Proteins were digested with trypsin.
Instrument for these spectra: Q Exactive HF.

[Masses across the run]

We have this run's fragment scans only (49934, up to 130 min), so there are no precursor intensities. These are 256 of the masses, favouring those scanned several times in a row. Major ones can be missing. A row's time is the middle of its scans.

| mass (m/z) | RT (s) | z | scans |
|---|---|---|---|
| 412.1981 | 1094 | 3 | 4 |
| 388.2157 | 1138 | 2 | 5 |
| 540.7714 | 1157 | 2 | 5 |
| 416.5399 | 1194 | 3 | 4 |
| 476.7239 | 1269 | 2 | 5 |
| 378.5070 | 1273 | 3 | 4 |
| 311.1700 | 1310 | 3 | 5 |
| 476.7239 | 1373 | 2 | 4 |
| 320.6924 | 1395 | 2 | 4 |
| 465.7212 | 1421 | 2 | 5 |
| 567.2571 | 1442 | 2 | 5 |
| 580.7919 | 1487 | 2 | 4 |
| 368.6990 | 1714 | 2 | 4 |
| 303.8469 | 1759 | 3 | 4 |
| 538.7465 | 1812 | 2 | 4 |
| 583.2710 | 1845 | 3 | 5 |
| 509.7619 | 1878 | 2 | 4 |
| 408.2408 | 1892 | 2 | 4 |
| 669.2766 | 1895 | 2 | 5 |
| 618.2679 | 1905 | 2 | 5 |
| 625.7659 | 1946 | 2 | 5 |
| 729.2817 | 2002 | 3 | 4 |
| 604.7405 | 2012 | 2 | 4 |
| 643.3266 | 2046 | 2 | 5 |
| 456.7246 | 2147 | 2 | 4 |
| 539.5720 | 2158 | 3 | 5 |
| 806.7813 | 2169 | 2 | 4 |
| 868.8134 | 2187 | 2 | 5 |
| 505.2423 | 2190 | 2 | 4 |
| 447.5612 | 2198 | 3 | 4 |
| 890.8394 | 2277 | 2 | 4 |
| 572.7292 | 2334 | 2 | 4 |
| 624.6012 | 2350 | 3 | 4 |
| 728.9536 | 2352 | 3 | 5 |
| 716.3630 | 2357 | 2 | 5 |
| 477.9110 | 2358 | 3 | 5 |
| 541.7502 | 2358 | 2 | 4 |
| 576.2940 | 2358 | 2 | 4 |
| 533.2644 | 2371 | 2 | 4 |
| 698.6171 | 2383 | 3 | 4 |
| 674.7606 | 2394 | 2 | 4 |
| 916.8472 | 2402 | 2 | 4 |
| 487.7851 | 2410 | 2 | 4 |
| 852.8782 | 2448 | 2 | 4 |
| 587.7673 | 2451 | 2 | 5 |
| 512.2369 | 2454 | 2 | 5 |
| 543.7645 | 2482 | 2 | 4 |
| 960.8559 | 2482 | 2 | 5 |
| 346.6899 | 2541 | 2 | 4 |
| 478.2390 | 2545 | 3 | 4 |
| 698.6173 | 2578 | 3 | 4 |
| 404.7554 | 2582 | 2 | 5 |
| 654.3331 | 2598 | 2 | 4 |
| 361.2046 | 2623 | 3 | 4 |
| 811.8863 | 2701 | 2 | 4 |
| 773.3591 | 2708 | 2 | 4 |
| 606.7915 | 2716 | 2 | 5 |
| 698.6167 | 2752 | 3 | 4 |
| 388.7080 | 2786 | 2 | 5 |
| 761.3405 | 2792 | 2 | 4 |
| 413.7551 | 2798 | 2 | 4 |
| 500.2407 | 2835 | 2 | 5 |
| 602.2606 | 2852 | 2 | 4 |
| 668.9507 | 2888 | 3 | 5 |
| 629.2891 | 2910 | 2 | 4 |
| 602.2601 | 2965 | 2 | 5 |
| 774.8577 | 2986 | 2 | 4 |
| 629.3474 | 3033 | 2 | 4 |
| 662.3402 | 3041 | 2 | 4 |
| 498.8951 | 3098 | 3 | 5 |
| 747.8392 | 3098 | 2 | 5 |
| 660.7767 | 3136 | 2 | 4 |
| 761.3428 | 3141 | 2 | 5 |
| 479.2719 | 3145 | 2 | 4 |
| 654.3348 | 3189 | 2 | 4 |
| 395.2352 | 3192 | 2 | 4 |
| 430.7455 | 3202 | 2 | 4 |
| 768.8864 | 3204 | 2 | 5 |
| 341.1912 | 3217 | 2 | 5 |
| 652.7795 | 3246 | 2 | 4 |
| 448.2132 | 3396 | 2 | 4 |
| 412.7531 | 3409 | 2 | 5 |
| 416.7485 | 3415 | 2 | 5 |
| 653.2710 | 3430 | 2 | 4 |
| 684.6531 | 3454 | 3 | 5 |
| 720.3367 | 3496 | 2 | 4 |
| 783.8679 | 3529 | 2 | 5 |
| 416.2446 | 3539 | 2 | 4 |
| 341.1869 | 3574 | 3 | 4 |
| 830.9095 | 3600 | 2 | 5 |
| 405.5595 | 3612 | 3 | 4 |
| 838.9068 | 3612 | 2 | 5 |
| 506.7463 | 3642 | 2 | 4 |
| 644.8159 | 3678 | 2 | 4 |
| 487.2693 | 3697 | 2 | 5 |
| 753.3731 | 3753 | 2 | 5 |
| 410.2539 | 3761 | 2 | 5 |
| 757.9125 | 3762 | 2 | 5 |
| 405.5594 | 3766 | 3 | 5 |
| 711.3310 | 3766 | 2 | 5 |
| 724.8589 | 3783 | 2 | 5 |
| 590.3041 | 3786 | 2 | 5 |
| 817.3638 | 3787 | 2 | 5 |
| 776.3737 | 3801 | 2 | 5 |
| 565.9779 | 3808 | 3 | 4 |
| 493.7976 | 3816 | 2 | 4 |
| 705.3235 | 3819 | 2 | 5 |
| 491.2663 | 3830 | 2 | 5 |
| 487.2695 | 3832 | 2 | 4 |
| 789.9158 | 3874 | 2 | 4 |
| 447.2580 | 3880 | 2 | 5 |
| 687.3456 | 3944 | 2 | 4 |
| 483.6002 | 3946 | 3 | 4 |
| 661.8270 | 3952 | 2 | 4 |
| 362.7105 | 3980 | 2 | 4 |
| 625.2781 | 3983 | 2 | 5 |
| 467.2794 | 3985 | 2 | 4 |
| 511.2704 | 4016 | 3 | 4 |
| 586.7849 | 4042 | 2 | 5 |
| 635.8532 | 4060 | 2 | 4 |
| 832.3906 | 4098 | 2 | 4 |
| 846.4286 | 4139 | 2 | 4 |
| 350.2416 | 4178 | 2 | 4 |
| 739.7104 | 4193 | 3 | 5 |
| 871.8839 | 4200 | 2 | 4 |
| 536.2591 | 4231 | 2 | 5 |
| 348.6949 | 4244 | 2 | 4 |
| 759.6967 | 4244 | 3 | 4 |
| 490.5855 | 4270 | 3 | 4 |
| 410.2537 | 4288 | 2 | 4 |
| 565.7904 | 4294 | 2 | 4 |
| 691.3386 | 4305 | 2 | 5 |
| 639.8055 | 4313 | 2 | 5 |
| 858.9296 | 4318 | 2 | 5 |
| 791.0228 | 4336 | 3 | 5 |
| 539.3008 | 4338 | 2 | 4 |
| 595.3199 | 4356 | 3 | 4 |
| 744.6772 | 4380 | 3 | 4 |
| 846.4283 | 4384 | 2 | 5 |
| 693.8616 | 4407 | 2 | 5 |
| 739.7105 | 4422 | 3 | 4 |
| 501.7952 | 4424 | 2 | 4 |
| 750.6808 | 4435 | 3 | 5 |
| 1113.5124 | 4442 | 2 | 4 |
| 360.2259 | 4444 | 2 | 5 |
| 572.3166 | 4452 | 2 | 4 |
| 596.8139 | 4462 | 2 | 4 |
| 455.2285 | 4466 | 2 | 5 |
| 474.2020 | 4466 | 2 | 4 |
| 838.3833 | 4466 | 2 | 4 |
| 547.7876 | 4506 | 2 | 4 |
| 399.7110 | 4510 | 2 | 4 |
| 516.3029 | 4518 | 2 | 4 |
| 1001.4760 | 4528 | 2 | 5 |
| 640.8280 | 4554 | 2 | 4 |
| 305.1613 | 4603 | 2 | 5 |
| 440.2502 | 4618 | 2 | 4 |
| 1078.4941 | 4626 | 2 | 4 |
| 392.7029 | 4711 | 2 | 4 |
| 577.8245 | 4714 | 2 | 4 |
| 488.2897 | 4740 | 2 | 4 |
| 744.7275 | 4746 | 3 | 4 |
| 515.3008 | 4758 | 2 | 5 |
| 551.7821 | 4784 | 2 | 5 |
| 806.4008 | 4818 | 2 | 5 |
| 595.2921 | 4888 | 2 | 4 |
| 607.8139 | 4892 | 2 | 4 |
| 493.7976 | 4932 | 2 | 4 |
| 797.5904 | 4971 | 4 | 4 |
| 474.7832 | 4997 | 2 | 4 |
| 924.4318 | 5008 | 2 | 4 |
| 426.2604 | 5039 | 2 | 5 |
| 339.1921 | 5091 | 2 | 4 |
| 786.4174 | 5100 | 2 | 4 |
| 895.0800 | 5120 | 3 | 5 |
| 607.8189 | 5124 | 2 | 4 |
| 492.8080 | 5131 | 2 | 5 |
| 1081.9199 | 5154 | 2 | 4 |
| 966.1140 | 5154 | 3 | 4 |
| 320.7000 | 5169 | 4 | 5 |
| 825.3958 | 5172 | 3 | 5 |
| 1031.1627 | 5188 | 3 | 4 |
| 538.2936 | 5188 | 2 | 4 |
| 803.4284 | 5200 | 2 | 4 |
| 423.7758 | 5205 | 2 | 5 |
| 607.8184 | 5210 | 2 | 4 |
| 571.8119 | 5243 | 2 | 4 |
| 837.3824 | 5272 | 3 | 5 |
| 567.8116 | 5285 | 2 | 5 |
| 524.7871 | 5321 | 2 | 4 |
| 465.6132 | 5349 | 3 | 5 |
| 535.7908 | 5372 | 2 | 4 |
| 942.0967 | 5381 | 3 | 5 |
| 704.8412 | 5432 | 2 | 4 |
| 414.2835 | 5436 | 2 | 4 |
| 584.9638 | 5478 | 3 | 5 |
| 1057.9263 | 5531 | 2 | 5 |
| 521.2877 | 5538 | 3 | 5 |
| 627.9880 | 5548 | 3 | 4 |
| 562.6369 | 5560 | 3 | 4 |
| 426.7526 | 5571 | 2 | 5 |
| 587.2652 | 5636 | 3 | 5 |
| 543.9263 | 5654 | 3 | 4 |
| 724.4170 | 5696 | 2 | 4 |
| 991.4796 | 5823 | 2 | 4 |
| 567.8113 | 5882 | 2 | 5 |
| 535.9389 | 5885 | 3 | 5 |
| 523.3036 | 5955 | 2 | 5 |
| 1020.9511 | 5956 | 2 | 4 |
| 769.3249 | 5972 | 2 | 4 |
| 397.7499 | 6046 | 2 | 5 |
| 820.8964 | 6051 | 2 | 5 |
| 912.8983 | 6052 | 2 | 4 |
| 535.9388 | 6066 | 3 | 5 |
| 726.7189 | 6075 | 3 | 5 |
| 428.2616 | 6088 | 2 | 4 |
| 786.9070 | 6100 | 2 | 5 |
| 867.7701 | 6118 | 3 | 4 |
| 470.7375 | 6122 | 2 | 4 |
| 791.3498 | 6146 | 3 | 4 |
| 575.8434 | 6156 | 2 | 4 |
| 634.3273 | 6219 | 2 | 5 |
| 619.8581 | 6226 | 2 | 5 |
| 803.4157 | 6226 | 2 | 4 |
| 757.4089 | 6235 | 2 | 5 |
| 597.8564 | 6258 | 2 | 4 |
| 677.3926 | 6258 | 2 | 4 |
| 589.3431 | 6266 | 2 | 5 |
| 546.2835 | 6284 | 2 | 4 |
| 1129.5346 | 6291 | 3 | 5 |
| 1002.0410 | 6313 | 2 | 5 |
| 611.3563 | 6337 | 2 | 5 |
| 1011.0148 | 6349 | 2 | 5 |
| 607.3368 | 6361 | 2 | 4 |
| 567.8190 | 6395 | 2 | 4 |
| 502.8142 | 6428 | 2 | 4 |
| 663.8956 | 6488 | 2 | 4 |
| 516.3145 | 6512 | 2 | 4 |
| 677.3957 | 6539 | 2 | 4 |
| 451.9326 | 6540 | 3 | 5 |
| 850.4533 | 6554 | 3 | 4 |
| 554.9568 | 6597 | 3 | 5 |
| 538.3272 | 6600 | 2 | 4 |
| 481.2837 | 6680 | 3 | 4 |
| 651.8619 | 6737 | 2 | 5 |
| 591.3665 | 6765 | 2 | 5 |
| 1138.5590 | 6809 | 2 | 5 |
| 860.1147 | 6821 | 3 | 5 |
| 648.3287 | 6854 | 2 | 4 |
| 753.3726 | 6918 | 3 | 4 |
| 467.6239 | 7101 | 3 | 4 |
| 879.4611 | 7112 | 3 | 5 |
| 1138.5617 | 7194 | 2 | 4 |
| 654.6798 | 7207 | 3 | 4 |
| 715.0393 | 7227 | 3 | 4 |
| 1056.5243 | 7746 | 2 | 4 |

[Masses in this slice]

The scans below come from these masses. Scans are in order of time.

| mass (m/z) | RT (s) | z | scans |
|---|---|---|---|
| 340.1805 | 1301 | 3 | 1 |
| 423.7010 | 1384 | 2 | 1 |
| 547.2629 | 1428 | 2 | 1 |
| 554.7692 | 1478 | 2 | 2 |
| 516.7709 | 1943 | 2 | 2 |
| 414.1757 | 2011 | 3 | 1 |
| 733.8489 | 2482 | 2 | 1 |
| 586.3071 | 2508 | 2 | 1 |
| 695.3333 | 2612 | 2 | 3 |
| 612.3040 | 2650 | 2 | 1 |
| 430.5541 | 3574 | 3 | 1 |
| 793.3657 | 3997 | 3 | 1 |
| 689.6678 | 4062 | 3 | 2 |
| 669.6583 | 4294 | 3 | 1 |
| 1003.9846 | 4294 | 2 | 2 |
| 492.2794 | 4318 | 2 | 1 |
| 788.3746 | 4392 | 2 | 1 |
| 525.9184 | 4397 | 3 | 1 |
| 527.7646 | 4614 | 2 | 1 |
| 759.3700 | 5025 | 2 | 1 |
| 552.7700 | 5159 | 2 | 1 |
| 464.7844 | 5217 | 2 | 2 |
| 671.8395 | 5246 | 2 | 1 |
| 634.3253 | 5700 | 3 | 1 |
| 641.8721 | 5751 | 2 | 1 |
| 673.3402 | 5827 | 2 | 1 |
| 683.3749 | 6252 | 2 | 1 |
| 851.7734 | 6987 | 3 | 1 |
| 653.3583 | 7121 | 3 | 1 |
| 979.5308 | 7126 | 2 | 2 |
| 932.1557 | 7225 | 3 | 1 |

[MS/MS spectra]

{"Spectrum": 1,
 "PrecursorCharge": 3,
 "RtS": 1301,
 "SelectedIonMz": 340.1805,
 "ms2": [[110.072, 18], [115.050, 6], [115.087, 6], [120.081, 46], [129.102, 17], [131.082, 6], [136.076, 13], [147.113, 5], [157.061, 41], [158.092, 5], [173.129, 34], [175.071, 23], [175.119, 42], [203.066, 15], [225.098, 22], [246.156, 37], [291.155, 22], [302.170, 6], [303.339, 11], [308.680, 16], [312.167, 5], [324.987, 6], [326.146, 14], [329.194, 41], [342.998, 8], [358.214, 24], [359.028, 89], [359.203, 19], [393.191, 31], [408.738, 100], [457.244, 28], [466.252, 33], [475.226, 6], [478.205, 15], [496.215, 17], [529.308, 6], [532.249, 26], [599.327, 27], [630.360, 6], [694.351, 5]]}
Plausible peptides:
#1 SDTVTRPSR [99%]
Peak annotations:
  158.092 y(1)-NH3
  175.071 a(2)
  175.119 y(1)
  203.066 b(2)
  302.170 internal TVT
  308.680 y(5)++
  358.214 y(6)++
  359.203 y(3)
  408.738 y(7)++
  457.244 y(8)-H2O++
  466.252 y(8)++
  599.327 y(5)-NH3

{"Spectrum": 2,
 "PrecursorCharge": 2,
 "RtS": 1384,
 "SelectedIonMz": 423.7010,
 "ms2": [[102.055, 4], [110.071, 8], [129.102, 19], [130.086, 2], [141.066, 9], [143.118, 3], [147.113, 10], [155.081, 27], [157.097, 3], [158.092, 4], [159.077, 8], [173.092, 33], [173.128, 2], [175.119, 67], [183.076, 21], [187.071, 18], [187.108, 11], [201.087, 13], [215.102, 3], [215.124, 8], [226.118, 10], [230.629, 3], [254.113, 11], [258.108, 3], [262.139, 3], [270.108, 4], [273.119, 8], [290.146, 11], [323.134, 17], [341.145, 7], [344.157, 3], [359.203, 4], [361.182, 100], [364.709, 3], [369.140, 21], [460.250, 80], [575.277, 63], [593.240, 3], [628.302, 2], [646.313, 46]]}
Plausible peptides:
#1 EAADVADR [99%]
Peak annotations:
  102.055 a(1)
  158.092 y(1)-NH3
  159.077 internal AD-CO
  173.092 a(2)
  175.119 y(1)
  183.076 b(2)-H2O
  187.071 internal AD
  187.108 internal DV-CO
  201.087 b(2)
  215.102 internal DV
  230.629 y(4)++
  254.113 b(3)-H2O
  258.108 internal AAD
  273.119 y(2)-NH3
  290.146 y(2)
  344.157 y(3)-NH3
  361.182 y(3)
  369.140 b(4)-H2O
  460.250 y(4)
  575.277 y(5)
  628.302 y(6)-H2O
  646.313 y(6)

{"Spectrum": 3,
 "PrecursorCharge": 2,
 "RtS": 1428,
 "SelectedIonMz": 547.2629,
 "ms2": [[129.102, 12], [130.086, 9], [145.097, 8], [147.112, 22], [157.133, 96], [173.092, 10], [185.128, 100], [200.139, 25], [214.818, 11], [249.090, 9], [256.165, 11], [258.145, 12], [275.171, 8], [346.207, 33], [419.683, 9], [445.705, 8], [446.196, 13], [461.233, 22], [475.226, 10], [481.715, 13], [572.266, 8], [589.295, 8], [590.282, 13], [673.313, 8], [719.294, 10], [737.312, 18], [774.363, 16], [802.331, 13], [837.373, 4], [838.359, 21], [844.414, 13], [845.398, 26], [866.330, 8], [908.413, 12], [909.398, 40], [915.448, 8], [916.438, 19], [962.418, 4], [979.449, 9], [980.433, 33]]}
Plausible peptides:
#1 IAATM(+15.99)EN(+0.98)AQK [99%]
Peak annotations:
  129.102 y(1)-H2O
  130.086 y(1)-NH3
  145.097 internal AT-CO
  147.112 y(1)
  157.133 a(2)
  173.092 internal AT
  185.128 b(2)
  249.090 internal TM(+15.99)
  256.165 b(3)
  258.145 y(2)-NH3
  275.171 y(2)
  346.207 y(3)
  419.683 y(7)++
  446.196 y(8)-H2O++
  461.233 y(4)
  481.715 y(9)-H2O++
  572.266 y(5)-H2O
  590.282 y(5)
  673.313 y(6)-CH4SO
  719.294 y(6)-H2O
  737.312 y(6)
  774.363 y(7)-CH4SO
  802.331 b(8)-NH3
  838.359 y(7)
  845.398 y(8)-CH4SO
  909.398 y(8)
  916.438 y(9)-CH4SO
  962.418 y(9)-H2O
  980.433 y(9)

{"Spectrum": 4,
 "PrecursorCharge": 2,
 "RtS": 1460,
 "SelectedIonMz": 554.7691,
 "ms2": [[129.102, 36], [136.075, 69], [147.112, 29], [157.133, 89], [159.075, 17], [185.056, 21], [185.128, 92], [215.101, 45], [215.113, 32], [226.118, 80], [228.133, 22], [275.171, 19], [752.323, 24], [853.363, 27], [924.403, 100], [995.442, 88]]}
Relative to scan 3, the neutral mass is about 15.01 Da heavier. The peaks in common include that scan's b(2), y(1) and y(2). Shifted by that mass: scan 3's y(6) to 752.323, y(7) to 853.363, y(8) to 924.403, y(9) to 995.442.
Plausible peptides:
#1 IAATM(+31.99)ENAQK [85%]
Peak annotations:
  129.102 y(1)-H2O
  147.112 y(1)
  157.133 a(2)
  185.128 b(2)
  275.171 y(2)
  752.323 y(6)
  853.363 y(7)
  924.403 y(8)
  995.442 y(9)

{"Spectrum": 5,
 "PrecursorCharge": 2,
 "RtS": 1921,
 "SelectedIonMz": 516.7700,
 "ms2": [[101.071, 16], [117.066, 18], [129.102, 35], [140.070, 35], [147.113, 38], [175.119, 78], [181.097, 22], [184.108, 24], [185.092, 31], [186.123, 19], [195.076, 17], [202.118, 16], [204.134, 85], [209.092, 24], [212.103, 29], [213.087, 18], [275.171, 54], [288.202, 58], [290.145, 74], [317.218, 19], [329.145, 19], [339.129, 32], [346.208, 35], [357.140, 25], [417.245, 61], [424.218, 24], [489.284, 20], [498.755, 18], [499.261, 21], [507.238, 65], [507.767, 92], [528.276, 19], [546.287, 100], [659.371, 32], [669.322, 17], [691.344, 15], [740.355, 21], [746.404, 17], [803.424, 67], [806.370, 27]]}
Plausible peptides:
#1 QTGSIEAAAGK [99%]
Peak annotations:
  101.071 a(1)
  129.102 y(1)-H2O
  147.113 y(1)
  186.123 y(2)-H2O
  202.118 a(2)
  204.134 y(2)
  212.103 b(2)-H2O
  213.087 b(2)-NH3
  275.171 y(3)
  346.208 y(4)
  357.140 b(4)-NH3
  417.245 y(5)
  507.767 p-H2O++
  528.276 y(6)-H2O
  546.287 y(6)
  659.371 y(7)
  669.322 b(7)-H2O
  740.355 b(8)-H2O
  746.404 y(8)
  803.424 y(9)

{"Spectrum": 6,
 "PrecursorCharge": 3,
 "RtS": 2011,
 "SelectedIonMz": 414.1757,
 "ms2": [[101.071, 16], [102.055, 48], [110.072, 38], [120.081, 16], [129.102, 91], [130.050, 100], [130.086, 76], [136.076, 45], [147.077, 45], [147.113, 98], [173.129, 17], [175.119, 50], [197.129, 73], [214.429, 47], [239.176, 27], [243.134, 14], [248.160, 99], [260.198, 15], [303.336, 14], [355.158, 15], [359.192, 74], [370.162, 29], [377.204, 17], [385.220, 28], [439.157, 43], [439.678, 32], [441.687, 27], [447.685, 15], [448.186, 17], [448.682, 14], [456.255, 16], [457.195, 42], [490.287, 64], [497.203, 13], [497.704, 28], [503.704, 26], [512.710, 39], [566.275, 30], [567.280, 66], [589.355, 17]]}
Plausible peptides: unidentified

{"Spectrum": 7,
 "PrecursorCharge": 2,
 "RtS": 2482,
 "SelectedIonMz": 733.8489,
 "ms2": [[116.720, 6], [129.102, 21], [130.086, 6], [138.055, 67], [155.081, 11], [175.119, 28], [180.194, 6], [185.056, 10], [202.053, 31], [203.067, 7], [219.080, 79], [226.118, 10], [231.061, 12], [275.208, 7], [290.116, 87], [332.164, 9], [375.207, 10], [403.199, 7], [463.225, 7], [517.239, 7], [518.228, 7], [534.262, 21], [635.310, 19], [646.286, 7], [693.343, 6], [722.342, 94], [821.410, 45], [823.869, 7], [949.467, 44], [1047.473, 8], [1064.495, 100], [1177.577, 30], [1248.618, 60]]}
Plausible peptides:
#1 AM(+15.99)ALDQVSTANSSR [99%]
Peak annotations:
  155.081 b(2)-CH4SO
  175.119 y(1)
  219.080 b(2)
  226.118 b(3)-CH4SO
  290.116 b(3)
  332.164 internal M(+15.99)AL
  375.207 a(4)
  403.199 b(4)
  463.225 y(4)
  517.239 y(5)-NH3
  518.228 b(5)
  534.262 y(5)
  635.310 y(6)
  646.286 b(6)
  722.342 y(7)
  821.410 y(8)
  949.467 y(9)
  1047.473 y(10)-NH3
  1064.495 y(10)
  1177.577 y(11)
  1248.618 y(12)

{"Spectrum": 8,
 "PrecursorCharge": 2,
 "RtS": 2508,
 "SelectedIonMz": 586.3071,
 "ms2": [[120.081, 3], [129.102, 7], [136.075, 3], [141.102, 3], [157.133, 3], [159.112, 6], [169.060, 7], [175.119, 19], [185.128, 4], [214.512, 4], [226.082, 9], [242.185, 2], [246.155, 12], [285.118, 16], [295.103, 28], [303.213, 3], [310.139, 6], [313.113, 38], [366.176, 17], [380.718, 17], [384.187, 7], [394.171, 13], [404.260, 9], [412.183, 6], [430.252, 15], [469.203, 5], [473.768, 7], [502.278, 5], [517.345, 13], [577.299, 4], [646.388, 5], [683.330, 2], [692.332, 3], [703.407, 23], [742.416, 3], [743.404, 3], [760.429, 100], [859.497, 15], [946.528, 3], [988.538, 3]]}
Plausible peptides: no confident match

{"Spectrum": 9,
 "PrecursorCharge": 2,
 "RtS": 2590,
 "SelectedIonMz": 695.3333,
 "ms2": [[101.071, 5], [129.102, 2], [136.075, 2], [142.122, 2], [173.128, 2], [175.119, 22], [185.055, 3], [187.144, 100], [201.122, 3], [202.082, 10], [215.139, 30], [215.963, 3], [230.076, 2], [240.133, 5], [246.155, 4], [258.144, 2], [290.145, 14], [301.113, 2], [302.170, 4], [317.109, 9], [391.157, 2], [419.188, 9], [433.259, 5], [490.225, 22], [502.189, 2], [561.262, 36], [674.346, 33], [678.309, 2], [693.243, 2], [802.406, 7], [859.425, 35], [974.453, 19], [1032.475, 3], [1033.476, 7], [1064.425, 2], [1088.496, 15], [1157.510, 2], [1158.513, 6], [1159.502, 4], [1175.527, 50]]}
Plausible peptides:
#1 TLSNDGQLAAEDR [99%]
Peak annotations:
  101.071 imm Q
  173.128 internal LS-CO
  175.119 y(1)
  187.144 a(2)
  201.122 internal LS
  202.082 internal SN
  215.139 b(2)
  230.076 internal ND
  290.145 y(2)
  301.113 internal DGQ
  302.170 b(3)
  317.109 internal SND
  419.188 y(3)
  490.225 y(4)
  561.262 y(5)
  674.346 y(6)
  802.406 y(7)
  859.425 y(8)
  974.453 y(9)
  1088.496 y(10)
  1157.510 y(11)-H2O
  1175.527 y(11)

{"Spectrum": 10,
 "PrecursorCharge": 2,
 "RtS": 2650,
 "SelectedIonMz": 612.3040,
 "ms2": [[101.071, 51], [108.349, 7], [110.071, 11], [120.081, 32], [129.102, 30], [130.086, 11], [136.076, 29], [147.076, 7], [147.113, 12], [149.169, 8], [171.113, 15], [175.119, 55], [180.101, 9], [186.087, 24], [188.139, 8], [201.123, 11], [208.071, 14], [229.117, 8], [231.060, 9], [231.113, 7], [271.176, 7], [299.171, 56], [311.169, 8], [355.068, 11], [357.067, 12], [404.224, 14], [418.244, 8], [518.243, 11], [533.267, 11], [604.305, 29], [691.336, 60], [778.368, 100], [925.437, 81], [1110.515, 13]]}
Plausible peptides:
#1 LGQFSSAETQR [99%]
Peak annotations:
  101.071 imm Q
  120.081 imm F
  171.113 b(2)
  175.119 y(1)
  186.087 internal GQ
  271.176 a(3)
  299.171 b(3)
  404.224 y(3)
  518.243 y(9)-H2O++
  533.267 b(5)
  604.305 y(5)
  691.336 b(7)
  778.368 y(7)
  925.437 y(8)
  1110.515 y(10)

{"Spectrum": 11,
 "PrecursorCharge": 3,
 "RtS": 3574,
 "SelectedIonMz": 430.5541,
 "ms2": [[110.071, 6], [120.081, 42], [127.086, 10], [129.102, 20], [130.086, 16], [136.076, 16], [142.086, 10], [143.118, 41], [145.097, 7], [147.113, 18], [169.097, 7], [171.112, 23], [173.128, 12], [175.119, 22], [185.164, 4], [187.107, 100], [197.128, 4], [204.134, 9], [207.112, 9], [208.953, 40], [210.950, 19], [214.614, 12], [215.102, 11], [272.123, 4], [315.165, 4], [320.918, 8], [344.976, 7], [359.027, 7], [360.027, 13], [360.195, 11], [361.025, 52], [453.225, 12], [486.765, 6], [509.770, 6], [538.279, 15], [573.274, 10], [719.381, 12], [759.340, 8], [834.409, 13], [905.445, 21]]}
Plausible peptides:
#1 DVGLADGRPFDK [99%]
Peak annotations:
  120.081 imm F
  129.102 y(1)-H2O
  130.086 y(1)-NH3
  143.118 internal GL-CO
  147.113 y(1)
  171.112 internal GL
  187.107 a(2)
  215.102 b(2)
  272.123 b(3)
  360.195 y(6)++
  453.225 y(8)++
  509.770 y(9)++
  538.279 y(10)++
  719.381 y(6)
  834.409 y(7)
  905.445 y(8)

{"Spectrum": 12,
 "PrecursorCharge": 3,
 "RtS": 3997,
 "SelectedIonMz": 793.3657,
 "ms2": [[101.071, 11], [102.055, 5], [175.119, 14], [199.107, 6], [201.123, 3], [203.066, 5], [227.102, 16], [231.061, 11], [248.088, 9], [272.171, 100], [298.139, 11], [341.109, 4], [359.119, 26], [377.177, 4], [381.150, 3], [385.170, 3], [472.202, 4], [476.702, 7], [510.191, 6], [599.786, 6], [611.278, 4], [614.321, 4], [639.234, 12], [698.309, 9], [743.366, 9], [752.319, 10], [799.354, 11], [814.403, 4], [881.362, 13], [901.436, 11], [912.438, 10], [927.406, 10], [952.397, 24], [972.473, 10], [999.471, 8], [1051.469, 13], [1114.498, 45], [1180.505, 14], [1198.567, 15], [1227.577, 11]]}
Plausible peptides:
#1 DQHEEIEAVEPEASAEQVDPR [99%]
Peak annotations:
  101.071 imm Q
  102.055 imm E
  175.119 y(1)
  199.107 internal EP-CO
  227.102 internal EP
  272.171 y(2)
  298.139 internal PEA
  381.150 b(3)
  385.170 internal PEAS
  472.202 internal EQVD
  476.702 b(8)++
  510.191 b(4)
  599.786 y(11)++
  614.321 y(5)
  639.234 b(5)
  743.366 y(6)
  752.319 b(6)
  814.403 y(7)
  881.362 b(7)
  901.436 y(8)
  952.397 b(8)
  972.473 y(9)
  999.471 y(18)++
  1051.469 b(9)
  1180.505 b(10)
  1198.567 y(11)

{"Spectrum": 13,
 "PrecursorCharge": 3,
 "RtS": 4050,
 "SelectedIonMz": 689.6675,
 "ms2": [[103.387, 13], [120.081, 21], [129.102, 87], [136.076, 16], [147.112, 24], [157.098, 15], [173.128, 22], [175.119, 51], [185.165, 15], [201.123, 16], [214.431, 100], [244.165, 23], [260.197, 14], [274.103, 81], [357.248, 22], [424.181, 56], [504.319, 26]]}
Plausible peptides: none found

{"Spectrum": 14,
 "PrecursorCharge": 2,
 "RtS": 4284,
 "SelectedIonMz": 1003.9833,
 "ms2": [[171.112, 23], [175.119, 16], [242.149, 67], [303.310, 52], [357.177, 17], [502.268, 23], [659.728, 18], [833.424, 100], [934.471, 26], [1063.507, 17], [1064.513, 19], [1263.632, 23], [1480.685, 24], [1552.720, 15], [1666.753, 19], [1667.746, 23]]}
Plausible peptides:
#1 VAAVDAGC(+57.02)SIETPAYNVNR [99%]
Peak annotations:
  171.112 b(2)
  175.119 y(1)
  242.149 b(3)
  357.177 internal AAVD
  502.268 y(4)
  833.424 y(7)
  934.471 y(8)
  1063.507 y(9)
  1064.513 y(9) iso1
  1263.632 y(11)
  1480.685 y(13)
  1666.753 y(15)
  1667.746 y(15) iso1

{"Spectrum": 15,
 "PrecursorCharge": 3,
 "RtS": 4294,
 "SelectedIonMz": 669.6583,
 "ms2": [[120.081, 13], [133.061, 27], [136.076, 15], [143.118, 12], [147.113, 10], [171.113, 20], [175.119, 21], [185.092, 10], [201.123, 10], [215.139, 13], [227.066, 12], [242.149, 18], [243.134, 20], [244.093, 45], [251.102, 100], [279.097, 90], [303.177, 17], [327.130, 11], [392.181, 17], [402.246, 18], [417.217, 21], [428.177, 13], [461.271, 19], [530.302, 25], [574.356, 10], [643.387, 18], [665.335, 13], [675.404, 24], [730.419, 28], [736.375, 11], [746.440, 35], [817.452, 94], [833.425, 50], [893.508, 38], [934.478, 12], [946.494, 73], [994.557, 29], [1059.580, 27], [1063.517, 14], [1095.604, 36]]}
Same neutral mass as scan 14, at another charge and at about the same time. Recurring here: scan 14's b(2), b(3), y(1), y(7), y(8) and y(9).
Plausible peptides:
#1 VAAVDAGC(+57.02)SIETPAYNVNR [90%]
Peak annotations:
  136.076 imm Y
  143.118 a(2)
  171.113 b(2)
  175.119 y(1)
  242.149 b(3)
  417.217 y(7)++
  665.335 y(5)
  736.375 y(6)
  833.425 y(7)
  934.478 y(8)
  1063.517 y(9)

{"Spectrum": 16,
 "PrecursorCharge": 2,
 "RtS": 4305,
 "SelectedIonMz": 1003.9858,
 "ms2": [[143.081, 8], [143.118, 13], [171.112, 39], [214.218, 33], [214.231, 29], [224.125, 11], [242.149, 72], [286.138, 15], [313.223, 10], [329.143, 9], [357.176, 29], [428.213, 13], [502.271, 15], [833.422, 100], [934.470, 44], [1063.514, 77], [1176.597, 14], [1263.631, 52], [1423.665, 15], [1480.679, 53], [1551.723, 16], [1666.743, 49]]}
Same neutral mass as scan 15, at another charge and at about the same time. The peaks in common include scan 15's b(2), b(3), y(7), y(8) and y(9).
Plausible peptides:
#1 VAAVDAGC(+57.02)SIETPAYNVNR [99%]
Peak annotations:
  143.081 internal AA
  143.118 a(2)
  171.112 b(2)
  242.149 b(3)
  286.138 internal AVD
  357.176 internal AAVD
  502.271 y(4)
  833.422 y(7)
  934.470 y(8)
  1063.514 y(9)
  1176.597 y(10)
  1263.631 y(11)
  1423.665 y(12)
  1480.679 y(13)
  1551.723 y(14)
  1666.743 y(15)

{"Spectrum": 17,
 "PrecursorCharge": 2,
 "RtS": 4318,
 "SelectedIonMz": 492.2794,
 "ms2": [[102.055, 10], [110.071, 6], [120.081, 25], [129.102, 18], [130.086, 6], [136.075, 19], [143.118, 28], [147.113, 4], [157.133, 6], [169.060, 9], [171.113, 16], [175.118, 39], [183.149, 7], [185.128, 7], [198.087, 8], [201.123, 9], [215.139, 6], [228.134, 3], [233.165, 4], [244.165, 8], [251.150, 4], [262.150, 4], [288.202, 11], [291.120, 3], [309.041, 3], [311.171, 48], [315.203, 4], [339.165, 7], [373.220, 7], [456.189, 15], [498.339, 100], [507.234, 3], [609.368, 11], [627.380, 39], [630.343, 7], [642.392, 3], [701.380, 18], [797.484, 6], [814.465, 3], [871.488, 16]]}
Plausible peptides:
#1 EGGIEPLIR [99%]
Peak annotations:
  102.055 a(1)
  143.118 internal GI-CO
  169.060 b(2)-H2O
  171.113 internal GI
  175.118 y(1)
  228.134 internal GGI
  288.202 y(2)
  339.165 b(4)-H2O
  498.339 y(4)
  609.368 y(5)-H2O
  627.380 y(5)
  797.484 y(7)

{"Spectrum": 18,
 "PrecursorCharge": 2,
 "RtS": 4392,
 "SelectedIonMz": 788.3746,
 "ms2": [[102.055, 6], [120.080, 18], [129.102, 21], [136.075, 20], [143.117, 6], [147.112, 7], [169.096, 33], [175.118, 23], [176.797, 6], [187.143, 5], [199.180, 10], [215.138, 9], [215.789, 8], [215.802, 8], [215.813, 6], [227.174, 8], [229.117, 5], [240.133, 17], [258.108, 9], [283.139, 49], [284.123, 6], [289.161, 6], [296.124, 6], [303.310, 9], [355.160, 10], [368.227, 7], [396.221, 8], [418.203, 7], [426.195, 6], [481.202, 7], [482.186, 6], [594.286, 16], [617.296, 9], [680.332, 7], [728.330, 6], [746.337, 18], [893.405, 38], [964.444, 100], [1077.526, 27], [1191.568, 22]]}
Plausible peptides:
#1 ESPANIAFEQAENR [99%]
Peak annotations:
  102.055 a(1)
  120.080 imm F
  169.096 internal PA
  175.118 y(1)
  258.108 internal EQ
  283.139 internal PAN
  289.161 y(2)
  296.124 b(3)-H2O
  396.221 internal PANI
  418.203 y(3)
  481.202 b(5)-H2O
  482.186 b(5)-NH3
  594.286 b(6)-H2O
  617.296 y(5)
  680.332 y(12)++
  728.330 y(6)-H2O
  746.337 y(6)
  893.405 y(7)
  964.444 y(8)
  1077.526 y(9)
  1191.568 y(10)

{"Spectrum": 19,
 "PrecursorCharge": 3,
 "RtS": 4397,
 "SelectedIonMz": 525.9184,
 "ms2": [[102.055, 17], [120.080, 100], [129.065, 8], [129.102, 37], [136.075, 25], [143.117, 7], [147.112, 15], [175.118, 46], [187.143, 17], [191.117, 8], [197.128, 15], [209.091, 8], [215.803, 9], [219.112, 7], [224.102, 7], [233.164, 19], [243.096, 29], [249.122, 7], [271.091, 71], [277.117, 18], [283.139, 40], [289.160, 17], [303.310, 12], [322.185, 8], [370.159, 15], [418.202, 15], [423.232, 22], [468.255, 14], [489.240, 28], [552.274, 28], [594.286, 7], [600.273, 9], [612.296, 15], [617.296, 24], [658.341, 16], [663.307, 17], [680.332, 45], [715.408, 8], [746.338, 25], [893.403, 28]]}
The same neutral mass as scan 18, at another charge and at about the same time. Shared peaks include that scan's y(1), y(2), y(3), y(5), y(6), y(7) and y(12)++.
Plausible peptides:
#1 ESPANIAFEQAENR [99%]
Peak annotations:
  102.055 a(1)
  120.080 imm F
  175.118 y(1)
  191.117 internal AF-CO
  219.112 internal AF
  249.122 internal FE-CO
  277.117 internal FE
  283.139 internal PAN
  289.160 y(2)
  418.202 y(3)
  489.240 y(4)
  594.286 b(6)-H2O
  600.273 y(5)-NH3
  612.296 b(6)
  617.296 y(5)
  680.332 y(12)++
  746.338 y(6)
  893.403 y(7)

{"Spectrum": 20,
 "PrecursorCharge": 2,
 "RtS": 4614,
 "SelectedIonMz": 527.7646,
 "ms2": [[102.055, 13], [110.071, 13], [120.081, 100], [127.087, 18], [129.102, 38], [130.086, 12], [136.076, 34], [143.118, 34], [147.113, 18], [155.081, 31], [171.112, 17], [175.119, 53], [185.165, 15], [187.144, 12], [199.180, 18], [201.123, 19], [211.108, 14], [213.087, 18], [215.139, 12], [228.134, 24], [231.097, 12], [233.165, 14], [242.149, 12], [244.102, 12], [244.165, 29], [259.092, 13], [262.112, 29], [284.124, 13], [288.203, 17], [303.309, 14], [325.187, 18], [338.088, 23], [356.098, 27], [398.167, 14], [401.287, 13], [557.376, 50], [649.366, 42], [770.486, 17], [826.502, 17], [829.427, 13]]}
Plausible peptides:
#1 EEFPYTIR [60%]
Peak annotations:
  102.055 a(1)
  120.081 imm F
  136.076 imm Y
  175.119 y(1)
  231.097 a(2)
  259.092 b(2)
  288.203 y(2)
  325.187 y(5)++
  649.366 y(5)

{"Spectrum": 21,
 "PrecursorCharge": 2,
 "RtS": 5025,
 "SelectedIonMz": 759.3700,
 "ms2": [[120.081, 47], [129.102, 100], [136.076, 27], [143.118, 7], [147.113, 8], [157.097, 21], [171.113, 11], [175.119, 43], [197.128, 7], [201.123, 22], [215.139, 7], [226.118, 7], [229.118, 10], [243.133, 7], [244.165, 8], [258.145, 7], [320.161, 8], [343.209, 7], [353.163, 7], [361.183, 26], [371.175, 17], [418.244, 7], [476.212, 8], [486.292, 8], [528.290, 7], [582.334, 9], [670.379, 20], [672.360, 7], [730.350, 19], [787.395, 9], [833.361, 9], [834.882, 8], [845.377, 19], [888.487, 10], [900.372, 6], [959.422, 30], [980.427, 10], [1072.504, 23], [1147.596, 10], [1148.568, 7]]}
Plausible peptides:
#1 GLAGFLNDSDNAPAR [98%]
Peak annotations:
  120.081 imm F
  143.118 a(2)
  171.113 b(2)
  175.119 y(1)
  343.209 y(3)
  528.290 y(5)
  730.350 y(7)
  845.377 y(8)
  959.422 y(9)
  1072.504 y(10)

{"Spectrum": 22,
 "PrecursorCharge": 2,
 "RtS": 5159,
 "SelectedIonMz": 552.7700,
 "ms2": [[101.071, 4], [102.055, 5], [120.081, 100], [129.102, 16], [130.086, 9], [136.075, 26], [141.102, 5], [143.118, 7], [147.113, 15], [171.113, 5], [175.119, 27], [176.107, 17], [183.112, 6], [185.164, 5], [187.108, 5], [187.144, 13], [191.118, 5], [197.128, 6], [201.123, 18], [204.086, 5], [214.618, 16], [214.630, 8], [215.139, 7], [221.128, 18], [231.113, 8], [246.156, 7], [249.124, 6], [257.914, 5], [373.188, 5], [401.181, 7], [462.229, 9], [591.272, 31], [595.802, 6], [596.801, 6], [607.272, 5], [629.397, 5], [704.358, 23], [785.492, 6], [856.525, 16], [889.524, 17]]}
Plausible peptides:
#1 (-17.03)-QAAFLESEAR [99%]
Peak annotations:
  101.071 imm Q
  102.055 imm E
  120.081 imm F
  175.119 y(1)
  246.156 y(2)
  373.188 a(4)
  401.181 b(4)
  462.229 y(4)
  591.272 y(5)
  704.358 y(6)

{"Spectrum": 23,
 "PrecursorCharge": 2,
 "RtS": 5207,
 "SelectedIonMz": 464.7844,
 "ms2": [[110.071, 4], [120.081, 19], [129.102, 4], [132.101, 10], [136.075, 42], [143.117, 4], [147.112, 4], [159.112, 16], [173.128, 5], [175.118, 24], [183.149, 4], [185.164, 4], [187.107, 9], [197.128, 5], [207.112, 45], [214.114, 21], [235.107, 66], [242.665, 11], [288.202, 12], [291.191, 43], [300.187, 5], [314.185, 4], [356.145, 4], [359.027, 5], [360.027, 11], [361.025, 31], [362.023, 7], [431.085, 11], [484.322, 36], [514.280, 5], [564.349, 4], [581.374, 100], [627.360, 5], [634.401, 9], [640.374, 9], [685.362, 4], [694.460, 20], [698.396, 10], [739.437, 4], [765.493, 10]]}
Plausible peptides:
#1 YALPPVIR [99%]
Peak annotations:
  136.075 imm Y
  175.118 y(1)
  197.128 internal PV
  207.112 a(2)
  235.107 b(2)
  242.665 y(4)++
  288.202 y(2)
  291.191 y(5)++
  484.322 y(4)
  564.349 y(5)-NH3
  581.374 y(5)
  694.460 y(6)
  765.493 y(7)

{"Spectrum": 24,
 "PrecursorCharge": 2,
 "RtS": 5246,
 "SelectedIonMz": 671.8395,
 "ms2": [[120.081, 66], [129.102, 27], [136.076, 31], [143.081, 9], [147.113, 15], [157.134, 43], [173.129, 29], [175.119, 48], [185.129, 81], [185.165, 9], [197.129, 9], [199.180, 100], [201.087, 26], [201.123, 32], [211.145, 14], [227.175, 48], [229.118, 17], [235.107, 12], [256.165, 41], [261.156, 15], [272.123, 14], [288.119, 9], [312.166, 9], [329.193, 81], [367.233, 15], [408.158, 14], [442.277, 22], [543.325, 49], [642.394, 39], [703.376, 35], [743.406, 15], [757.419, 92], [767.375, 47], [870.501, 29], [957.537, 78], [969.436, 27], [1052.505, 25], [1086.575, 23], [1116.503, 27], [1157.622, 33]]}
Plausible peptides:
#1 ILFSDPYM(+15.99)VNK [85%]
Peak annotations:
  120.081 imm F
  129.102 y(1)-H2O
  136.076 imm Y
  147.113 y(1)
  199.180 a(2)
  227.175 b(2)
  261.156 y(2)
  408.158 internal PYM(+15.99)
  703.376 y(6)-CH4SO
  767.375 y(6)
  969.436 y(8)
  1052.505 y(9)-CH4SO
  1116.503 y(9)

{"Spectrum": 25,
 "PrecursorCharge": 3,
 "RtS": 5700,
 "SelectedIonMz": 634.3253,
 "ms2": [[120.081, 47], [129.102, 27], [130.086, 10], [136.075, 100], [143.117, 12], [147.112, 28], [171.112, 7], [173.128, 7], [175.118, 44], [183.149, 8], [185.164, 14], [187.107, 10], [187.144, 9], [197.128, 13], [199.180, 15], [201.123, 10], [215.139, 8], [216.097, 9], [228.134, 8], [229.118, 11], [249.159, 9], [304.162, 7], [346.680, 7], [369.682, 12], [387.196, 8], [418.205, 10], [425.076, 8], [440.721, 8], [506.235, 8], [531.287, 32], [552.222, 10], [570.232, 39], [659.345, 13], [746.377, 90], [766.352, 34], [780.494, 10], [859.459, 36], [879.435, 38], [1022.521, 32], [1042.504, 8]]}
Plausible peptides:
#1 EM(+15.99)HGVPVIYLSQLNER [99%]
Peak annotations:
  136.075 imm Y
  173.128 internal LS-CO
  175.118 y(1)
  197.128 internal VP
  201.123 internal LS
  216.097 internal SQ
  228.134 internal LN
  304.162 y(2)
  418.205 y(3)
  506.235 b(5)-CH4SO
  531.287 y(4)
  552.222 b(5)-H2O
  570.232 b(5)
  659.345 y(5)
  746.377 y(6)
  766.352 b(7)
  859.459 y(7)
  879.435 b(8)
  1022.521 y(8)
  1042.504 b(9)

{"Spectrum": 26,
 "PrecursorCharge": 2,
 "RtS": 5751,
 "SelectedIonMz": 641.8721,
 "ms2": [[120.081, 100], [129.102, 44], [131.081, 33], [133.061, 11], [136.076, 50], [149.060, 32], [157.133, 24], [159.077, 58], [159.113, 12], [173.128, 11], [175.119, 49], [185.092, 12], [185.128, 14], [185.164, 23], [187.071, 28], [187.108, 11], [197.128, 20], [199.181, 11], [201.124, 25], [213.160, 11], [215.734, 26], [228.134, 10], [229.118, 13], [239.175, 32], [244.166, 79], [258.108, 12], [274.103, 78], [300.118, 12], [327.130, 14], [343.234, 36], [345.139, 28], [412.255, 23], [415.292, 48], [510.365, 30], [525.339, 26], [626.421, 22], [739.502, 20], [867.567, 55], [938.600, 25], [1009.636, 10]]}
Plausible peptides:
#1 SADAAGALAVIVPK [99%]
Peak annotations:
  129.102 y(1)-H2O
  131.081 a(2)
  159.077 b(2)
  244.166 y(2)
  258.108 internal ADA
  274.103 b(3)
  327.130 b(4)-H2O
  343.234 y(3)
  345.139 b(4)
  626.421 y(6)
  739.502 y(7)
  867.567 y(9)
  938.600 y(10)
  1009.636 y(11)

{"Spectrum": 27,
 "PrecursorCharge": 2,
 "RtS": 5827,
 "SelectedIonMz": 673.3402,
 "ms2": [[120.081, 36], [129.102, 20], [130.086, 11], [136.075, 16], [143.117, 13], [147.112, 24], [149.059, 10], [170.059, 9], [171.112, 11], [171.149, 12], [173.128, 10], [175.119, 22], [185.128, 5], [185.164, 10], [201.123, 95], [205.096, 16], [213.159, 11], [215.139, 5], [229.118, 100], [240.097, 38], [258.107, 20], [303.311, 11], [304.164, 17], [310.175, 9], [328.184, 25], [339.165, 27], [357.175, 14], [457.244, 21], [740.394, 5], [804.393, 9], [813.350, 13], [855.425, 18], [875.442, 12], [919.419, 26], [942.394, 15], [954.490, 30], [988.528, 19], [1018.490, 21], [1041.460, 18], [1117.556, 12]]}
Plausible peptides:
#1 DLVVDM(+15.99)SIFYK [99%]
Peak annotations:
  120.081 imm F
  129.102 y(1)-H2O
  130.086 y(1)-NH3
  136.075 imm Y
  147.112 y(1)
  185.164 internal LV-CO
  201.123 a(2)
  213.159 internal LV
  229.118 b(2)
  310.175 y(2)
  328.184 b(3)
  457.244 y(3)
  740.394 y(6)-CH4SO
  804.393 y(6)
  855.425 y(7)-CH4SO
  919.419 y(7)
  954.490 y(8)-CH4SO
  1018.490 y(8)
  1117.556 y(9)

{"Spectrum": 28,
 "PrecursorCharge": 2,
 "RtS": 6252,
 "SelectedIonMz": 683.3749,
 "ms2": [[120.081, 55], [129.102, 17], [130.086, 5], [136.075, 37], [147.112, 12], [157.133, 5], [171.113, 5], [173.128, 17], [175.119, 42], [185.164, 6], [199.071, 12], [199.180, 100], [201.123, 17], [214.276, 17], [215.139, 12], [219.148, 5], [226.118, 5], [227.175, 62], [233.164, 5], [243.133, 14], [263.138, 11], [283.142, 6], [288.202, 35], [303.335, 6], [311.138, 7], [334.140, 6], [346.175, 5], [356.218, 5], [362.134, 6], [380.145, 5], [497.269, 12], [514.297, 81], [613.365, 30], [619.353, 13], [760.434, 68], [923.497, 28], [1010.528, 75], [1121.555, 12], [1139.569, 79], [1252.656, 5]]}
Plausible peptides:
#1 LLESYFVPELR [99%]
Peak annotations:
  120.081 imm F
  136.075 imm Y
  175.119 y(1)
  199.180 a(2)
  215.139 internal LE-CO
  227.175 b(2)
  243.133 internal LE
  283.142 internal YF-CO
  288.202 y(2)
  311.138 internal YF
  356.218 b(3)
  362.134 internal ESY-H2O
  380.145 internal ESY
  497.269 y(4)-NH3
  514.297 y(4)
  613.365 y(5)
  760.434 y(6)
  923.497 y(7)
  1010.528 y(8)
  1121.555 y(9)-H2O
  1139.569 y(9)
  1252.656 y(10)

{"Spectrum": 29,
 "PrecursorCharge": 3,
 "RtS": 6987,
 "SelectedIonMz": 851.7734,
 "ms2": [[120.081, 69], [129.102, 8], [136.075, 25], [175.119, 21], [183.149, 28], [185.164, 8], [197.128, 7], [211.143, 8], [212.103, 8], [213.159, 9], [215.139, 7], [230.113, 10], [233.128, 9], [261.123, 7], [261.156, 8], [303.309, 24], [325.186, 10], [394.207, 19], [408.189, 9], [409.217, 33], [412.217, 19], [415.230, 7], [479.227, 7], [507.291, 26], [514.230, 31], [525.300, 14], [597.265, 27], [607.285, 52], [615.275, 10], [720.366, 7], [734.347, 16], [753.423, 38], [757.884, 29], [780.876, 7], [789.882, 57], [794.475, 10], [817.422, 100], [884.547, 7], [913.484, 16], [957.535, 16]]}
Plausible peptides: unidentified

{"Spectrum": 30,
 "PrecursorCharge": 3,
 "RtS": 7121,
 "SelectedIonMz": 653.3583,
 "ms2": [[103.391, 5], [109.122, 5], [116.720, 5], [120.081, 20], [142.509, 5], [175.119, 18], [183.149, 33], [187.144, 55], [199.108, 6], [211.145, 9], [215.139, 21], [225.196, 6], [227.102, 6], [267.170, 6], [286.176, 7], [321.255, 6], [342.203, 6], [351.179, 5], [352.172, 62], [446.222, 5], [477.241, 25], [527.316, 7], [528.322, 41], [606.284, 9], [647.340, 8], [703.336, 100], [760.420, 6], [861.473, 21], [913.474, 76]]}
Plausible peptides:
#1 TIAFSLLDLAPIPEGSSAR [90%]
Peak annotations:
  120.081 imm F
  175.119 y(1)
  183.149 internal PI-CO
  187.144 a(2)
  199.108 internal PE-CO
  211.145 internal PI
  215.139 b(2)
  227.102 internal PE
  286.176 b(3)
  342.203 internal LLD
  352.172 y(7)++
  477.241 y(5)
  606.284 y(6)
  703.336 y(7)
  861.473 b(8)
  913.474 y(9)

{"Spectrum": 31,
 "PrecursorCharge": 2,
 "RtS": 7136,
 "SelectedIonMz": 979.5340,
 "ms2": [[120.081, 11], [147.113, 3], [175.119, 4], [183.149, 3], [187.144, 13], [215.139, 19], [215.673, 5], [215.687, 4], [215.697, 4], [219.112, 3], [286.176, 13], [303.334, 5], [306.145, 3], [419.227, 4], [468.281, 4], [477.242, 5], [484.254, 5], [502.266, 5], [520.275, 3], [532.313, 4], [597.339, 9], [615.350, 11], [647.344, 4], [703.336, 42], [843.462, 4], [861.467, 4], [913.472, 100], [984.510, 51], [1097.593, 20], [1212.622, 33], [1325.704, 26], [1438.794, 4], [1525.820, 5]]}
Same neutral mass as scan 30, in a different charge state and at about the same time. The peaks in common include scan 30's b(2), b(3), b(8), y(1), y(5), y(7) and y(9).
Plausible peptides:
#1 TIAFSLLDLAPIPEGSSAR [99%]
Peak annotations:
  120.081 imm F
  175.119 y(1)
  187.144 a(2)
  215.139 b(2)
  219.112 internal AF
  286.176 b(3)
  306.145 internal AFS
  419.227 internal IAFS
  477.242 y(5)
  502.266 b(5)-H2O
  520.275 b(5)
  615.350 b(6)-H2O
  703.336 y(7)
  843.462 b(8)-H2O
  861.467 b(8)
  913.472 y(9)
  984.510 y(10)
  1097.593 y(11)
  1212.622 y(12)
  1325.704 y(13)
  1438.794 y(14)
  1525.820 y(15)

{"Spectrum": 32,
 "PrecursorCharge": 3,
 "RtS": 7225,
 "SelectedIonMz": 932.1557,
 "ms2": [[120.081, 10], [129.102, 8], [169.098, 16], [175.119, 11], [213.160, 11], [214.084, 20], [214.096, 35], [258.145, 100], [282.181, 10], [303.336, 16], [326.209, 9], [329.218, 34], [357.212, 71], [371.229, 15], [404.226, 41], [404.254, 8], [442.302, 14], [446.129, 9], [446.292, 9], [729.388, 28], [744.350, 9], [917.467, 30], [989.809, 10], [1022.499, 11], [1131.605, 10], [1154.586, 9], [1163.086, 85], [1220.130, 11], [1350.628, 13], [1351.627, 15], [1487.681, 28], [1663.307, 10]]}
Plausible peptides:
#1 SGLVLPALSLGLWHNFGDSTPIDTQR [90%]
Peak annotations:
  120.081 imm F
  169.098 internal PA
  175.119 y(1)
  213.160 internal LV
  258.145 b(3)
  282.181 internal LPA
  329.218 a(4)
  357.212 b(4)
  371.229 internal LSLG
  404.226 y(3)
  729.388 y(6)
  744.350 y(13)++
  917.467 y(8)
  1022.499 y(18)++
  1163.086 y(21)++
  1350.628 y(12)
  1351.627 y(12) iso1
  1487.681 y(13)

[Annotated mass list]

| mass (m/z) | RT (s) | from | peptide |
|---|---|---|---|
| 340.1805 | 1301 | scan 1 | SDTVTRPSR |
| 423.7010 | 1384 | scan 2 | EAADVADR |
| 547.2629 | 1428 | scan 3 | IAATM(+15.99)EN(+0.98)AQK |
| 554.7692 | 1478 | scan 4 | IAATM(+31.99)ENAQK |
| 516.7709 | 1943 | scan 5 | QTGSIEAAAGK |
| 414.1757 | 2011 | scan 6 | unknown |
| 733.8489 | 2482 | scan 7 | AM(+15.99)ALDQVSTANSSR |
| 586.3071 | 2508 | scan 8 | unknown |
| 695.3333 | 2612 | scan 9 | TLSNDGQLAAEDR |
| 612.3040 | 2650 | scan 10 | LGQFSSAETQR |
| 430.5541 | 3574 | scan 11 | DVGLADGRPFDK |
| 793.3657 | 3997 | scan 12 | DQHEEIEAVEPEASAEQVDPR |
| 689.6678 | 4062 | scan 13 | unknown |
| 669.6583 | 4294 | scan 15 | VAAVDAGC(+57.02)SIETPAYNVNR |
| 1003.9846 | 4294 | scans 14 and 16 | VAAVDAGC(+57.02)SIETPAYNVNR |
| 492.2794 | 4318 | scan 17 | EGGIEPLIR |
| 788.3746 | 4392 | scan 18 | ESPANIAFEQAENR |
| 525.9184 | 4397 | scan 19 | ESPANIAFEQAENR |
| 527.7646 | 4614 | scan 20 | EEFPYTIR (uncertain) |
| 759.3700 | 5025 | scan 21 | GLAGFLNDSDNAPAR |
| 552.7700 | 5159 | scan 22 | (-17.03)-QAAFLESEAR |
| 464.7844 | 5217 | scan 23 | YALPPVIR |
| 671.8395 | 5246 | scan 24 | ILFSDPYM(+15.99)VNK |
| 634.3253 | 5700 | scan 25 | EM(+15.99)HGVPVIYLSQLNER |
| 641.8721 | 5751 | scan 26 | SADAAGALAVIVPK |
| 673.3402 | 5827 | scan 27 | DLVVDM(+15.99)SIFYK |
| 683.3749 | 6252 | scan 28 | LLESYFVPELR |
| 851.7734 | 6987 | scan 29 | unknown |
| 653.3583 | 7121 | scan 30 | TIAFSLLDLAPIPEGSSAR |
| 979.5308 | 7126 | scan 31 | TIAFSLLDLAPIPEGSSAR |
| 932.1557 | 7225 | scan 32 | SGLVLPALSLGLWHNFGDSTPIDTQR |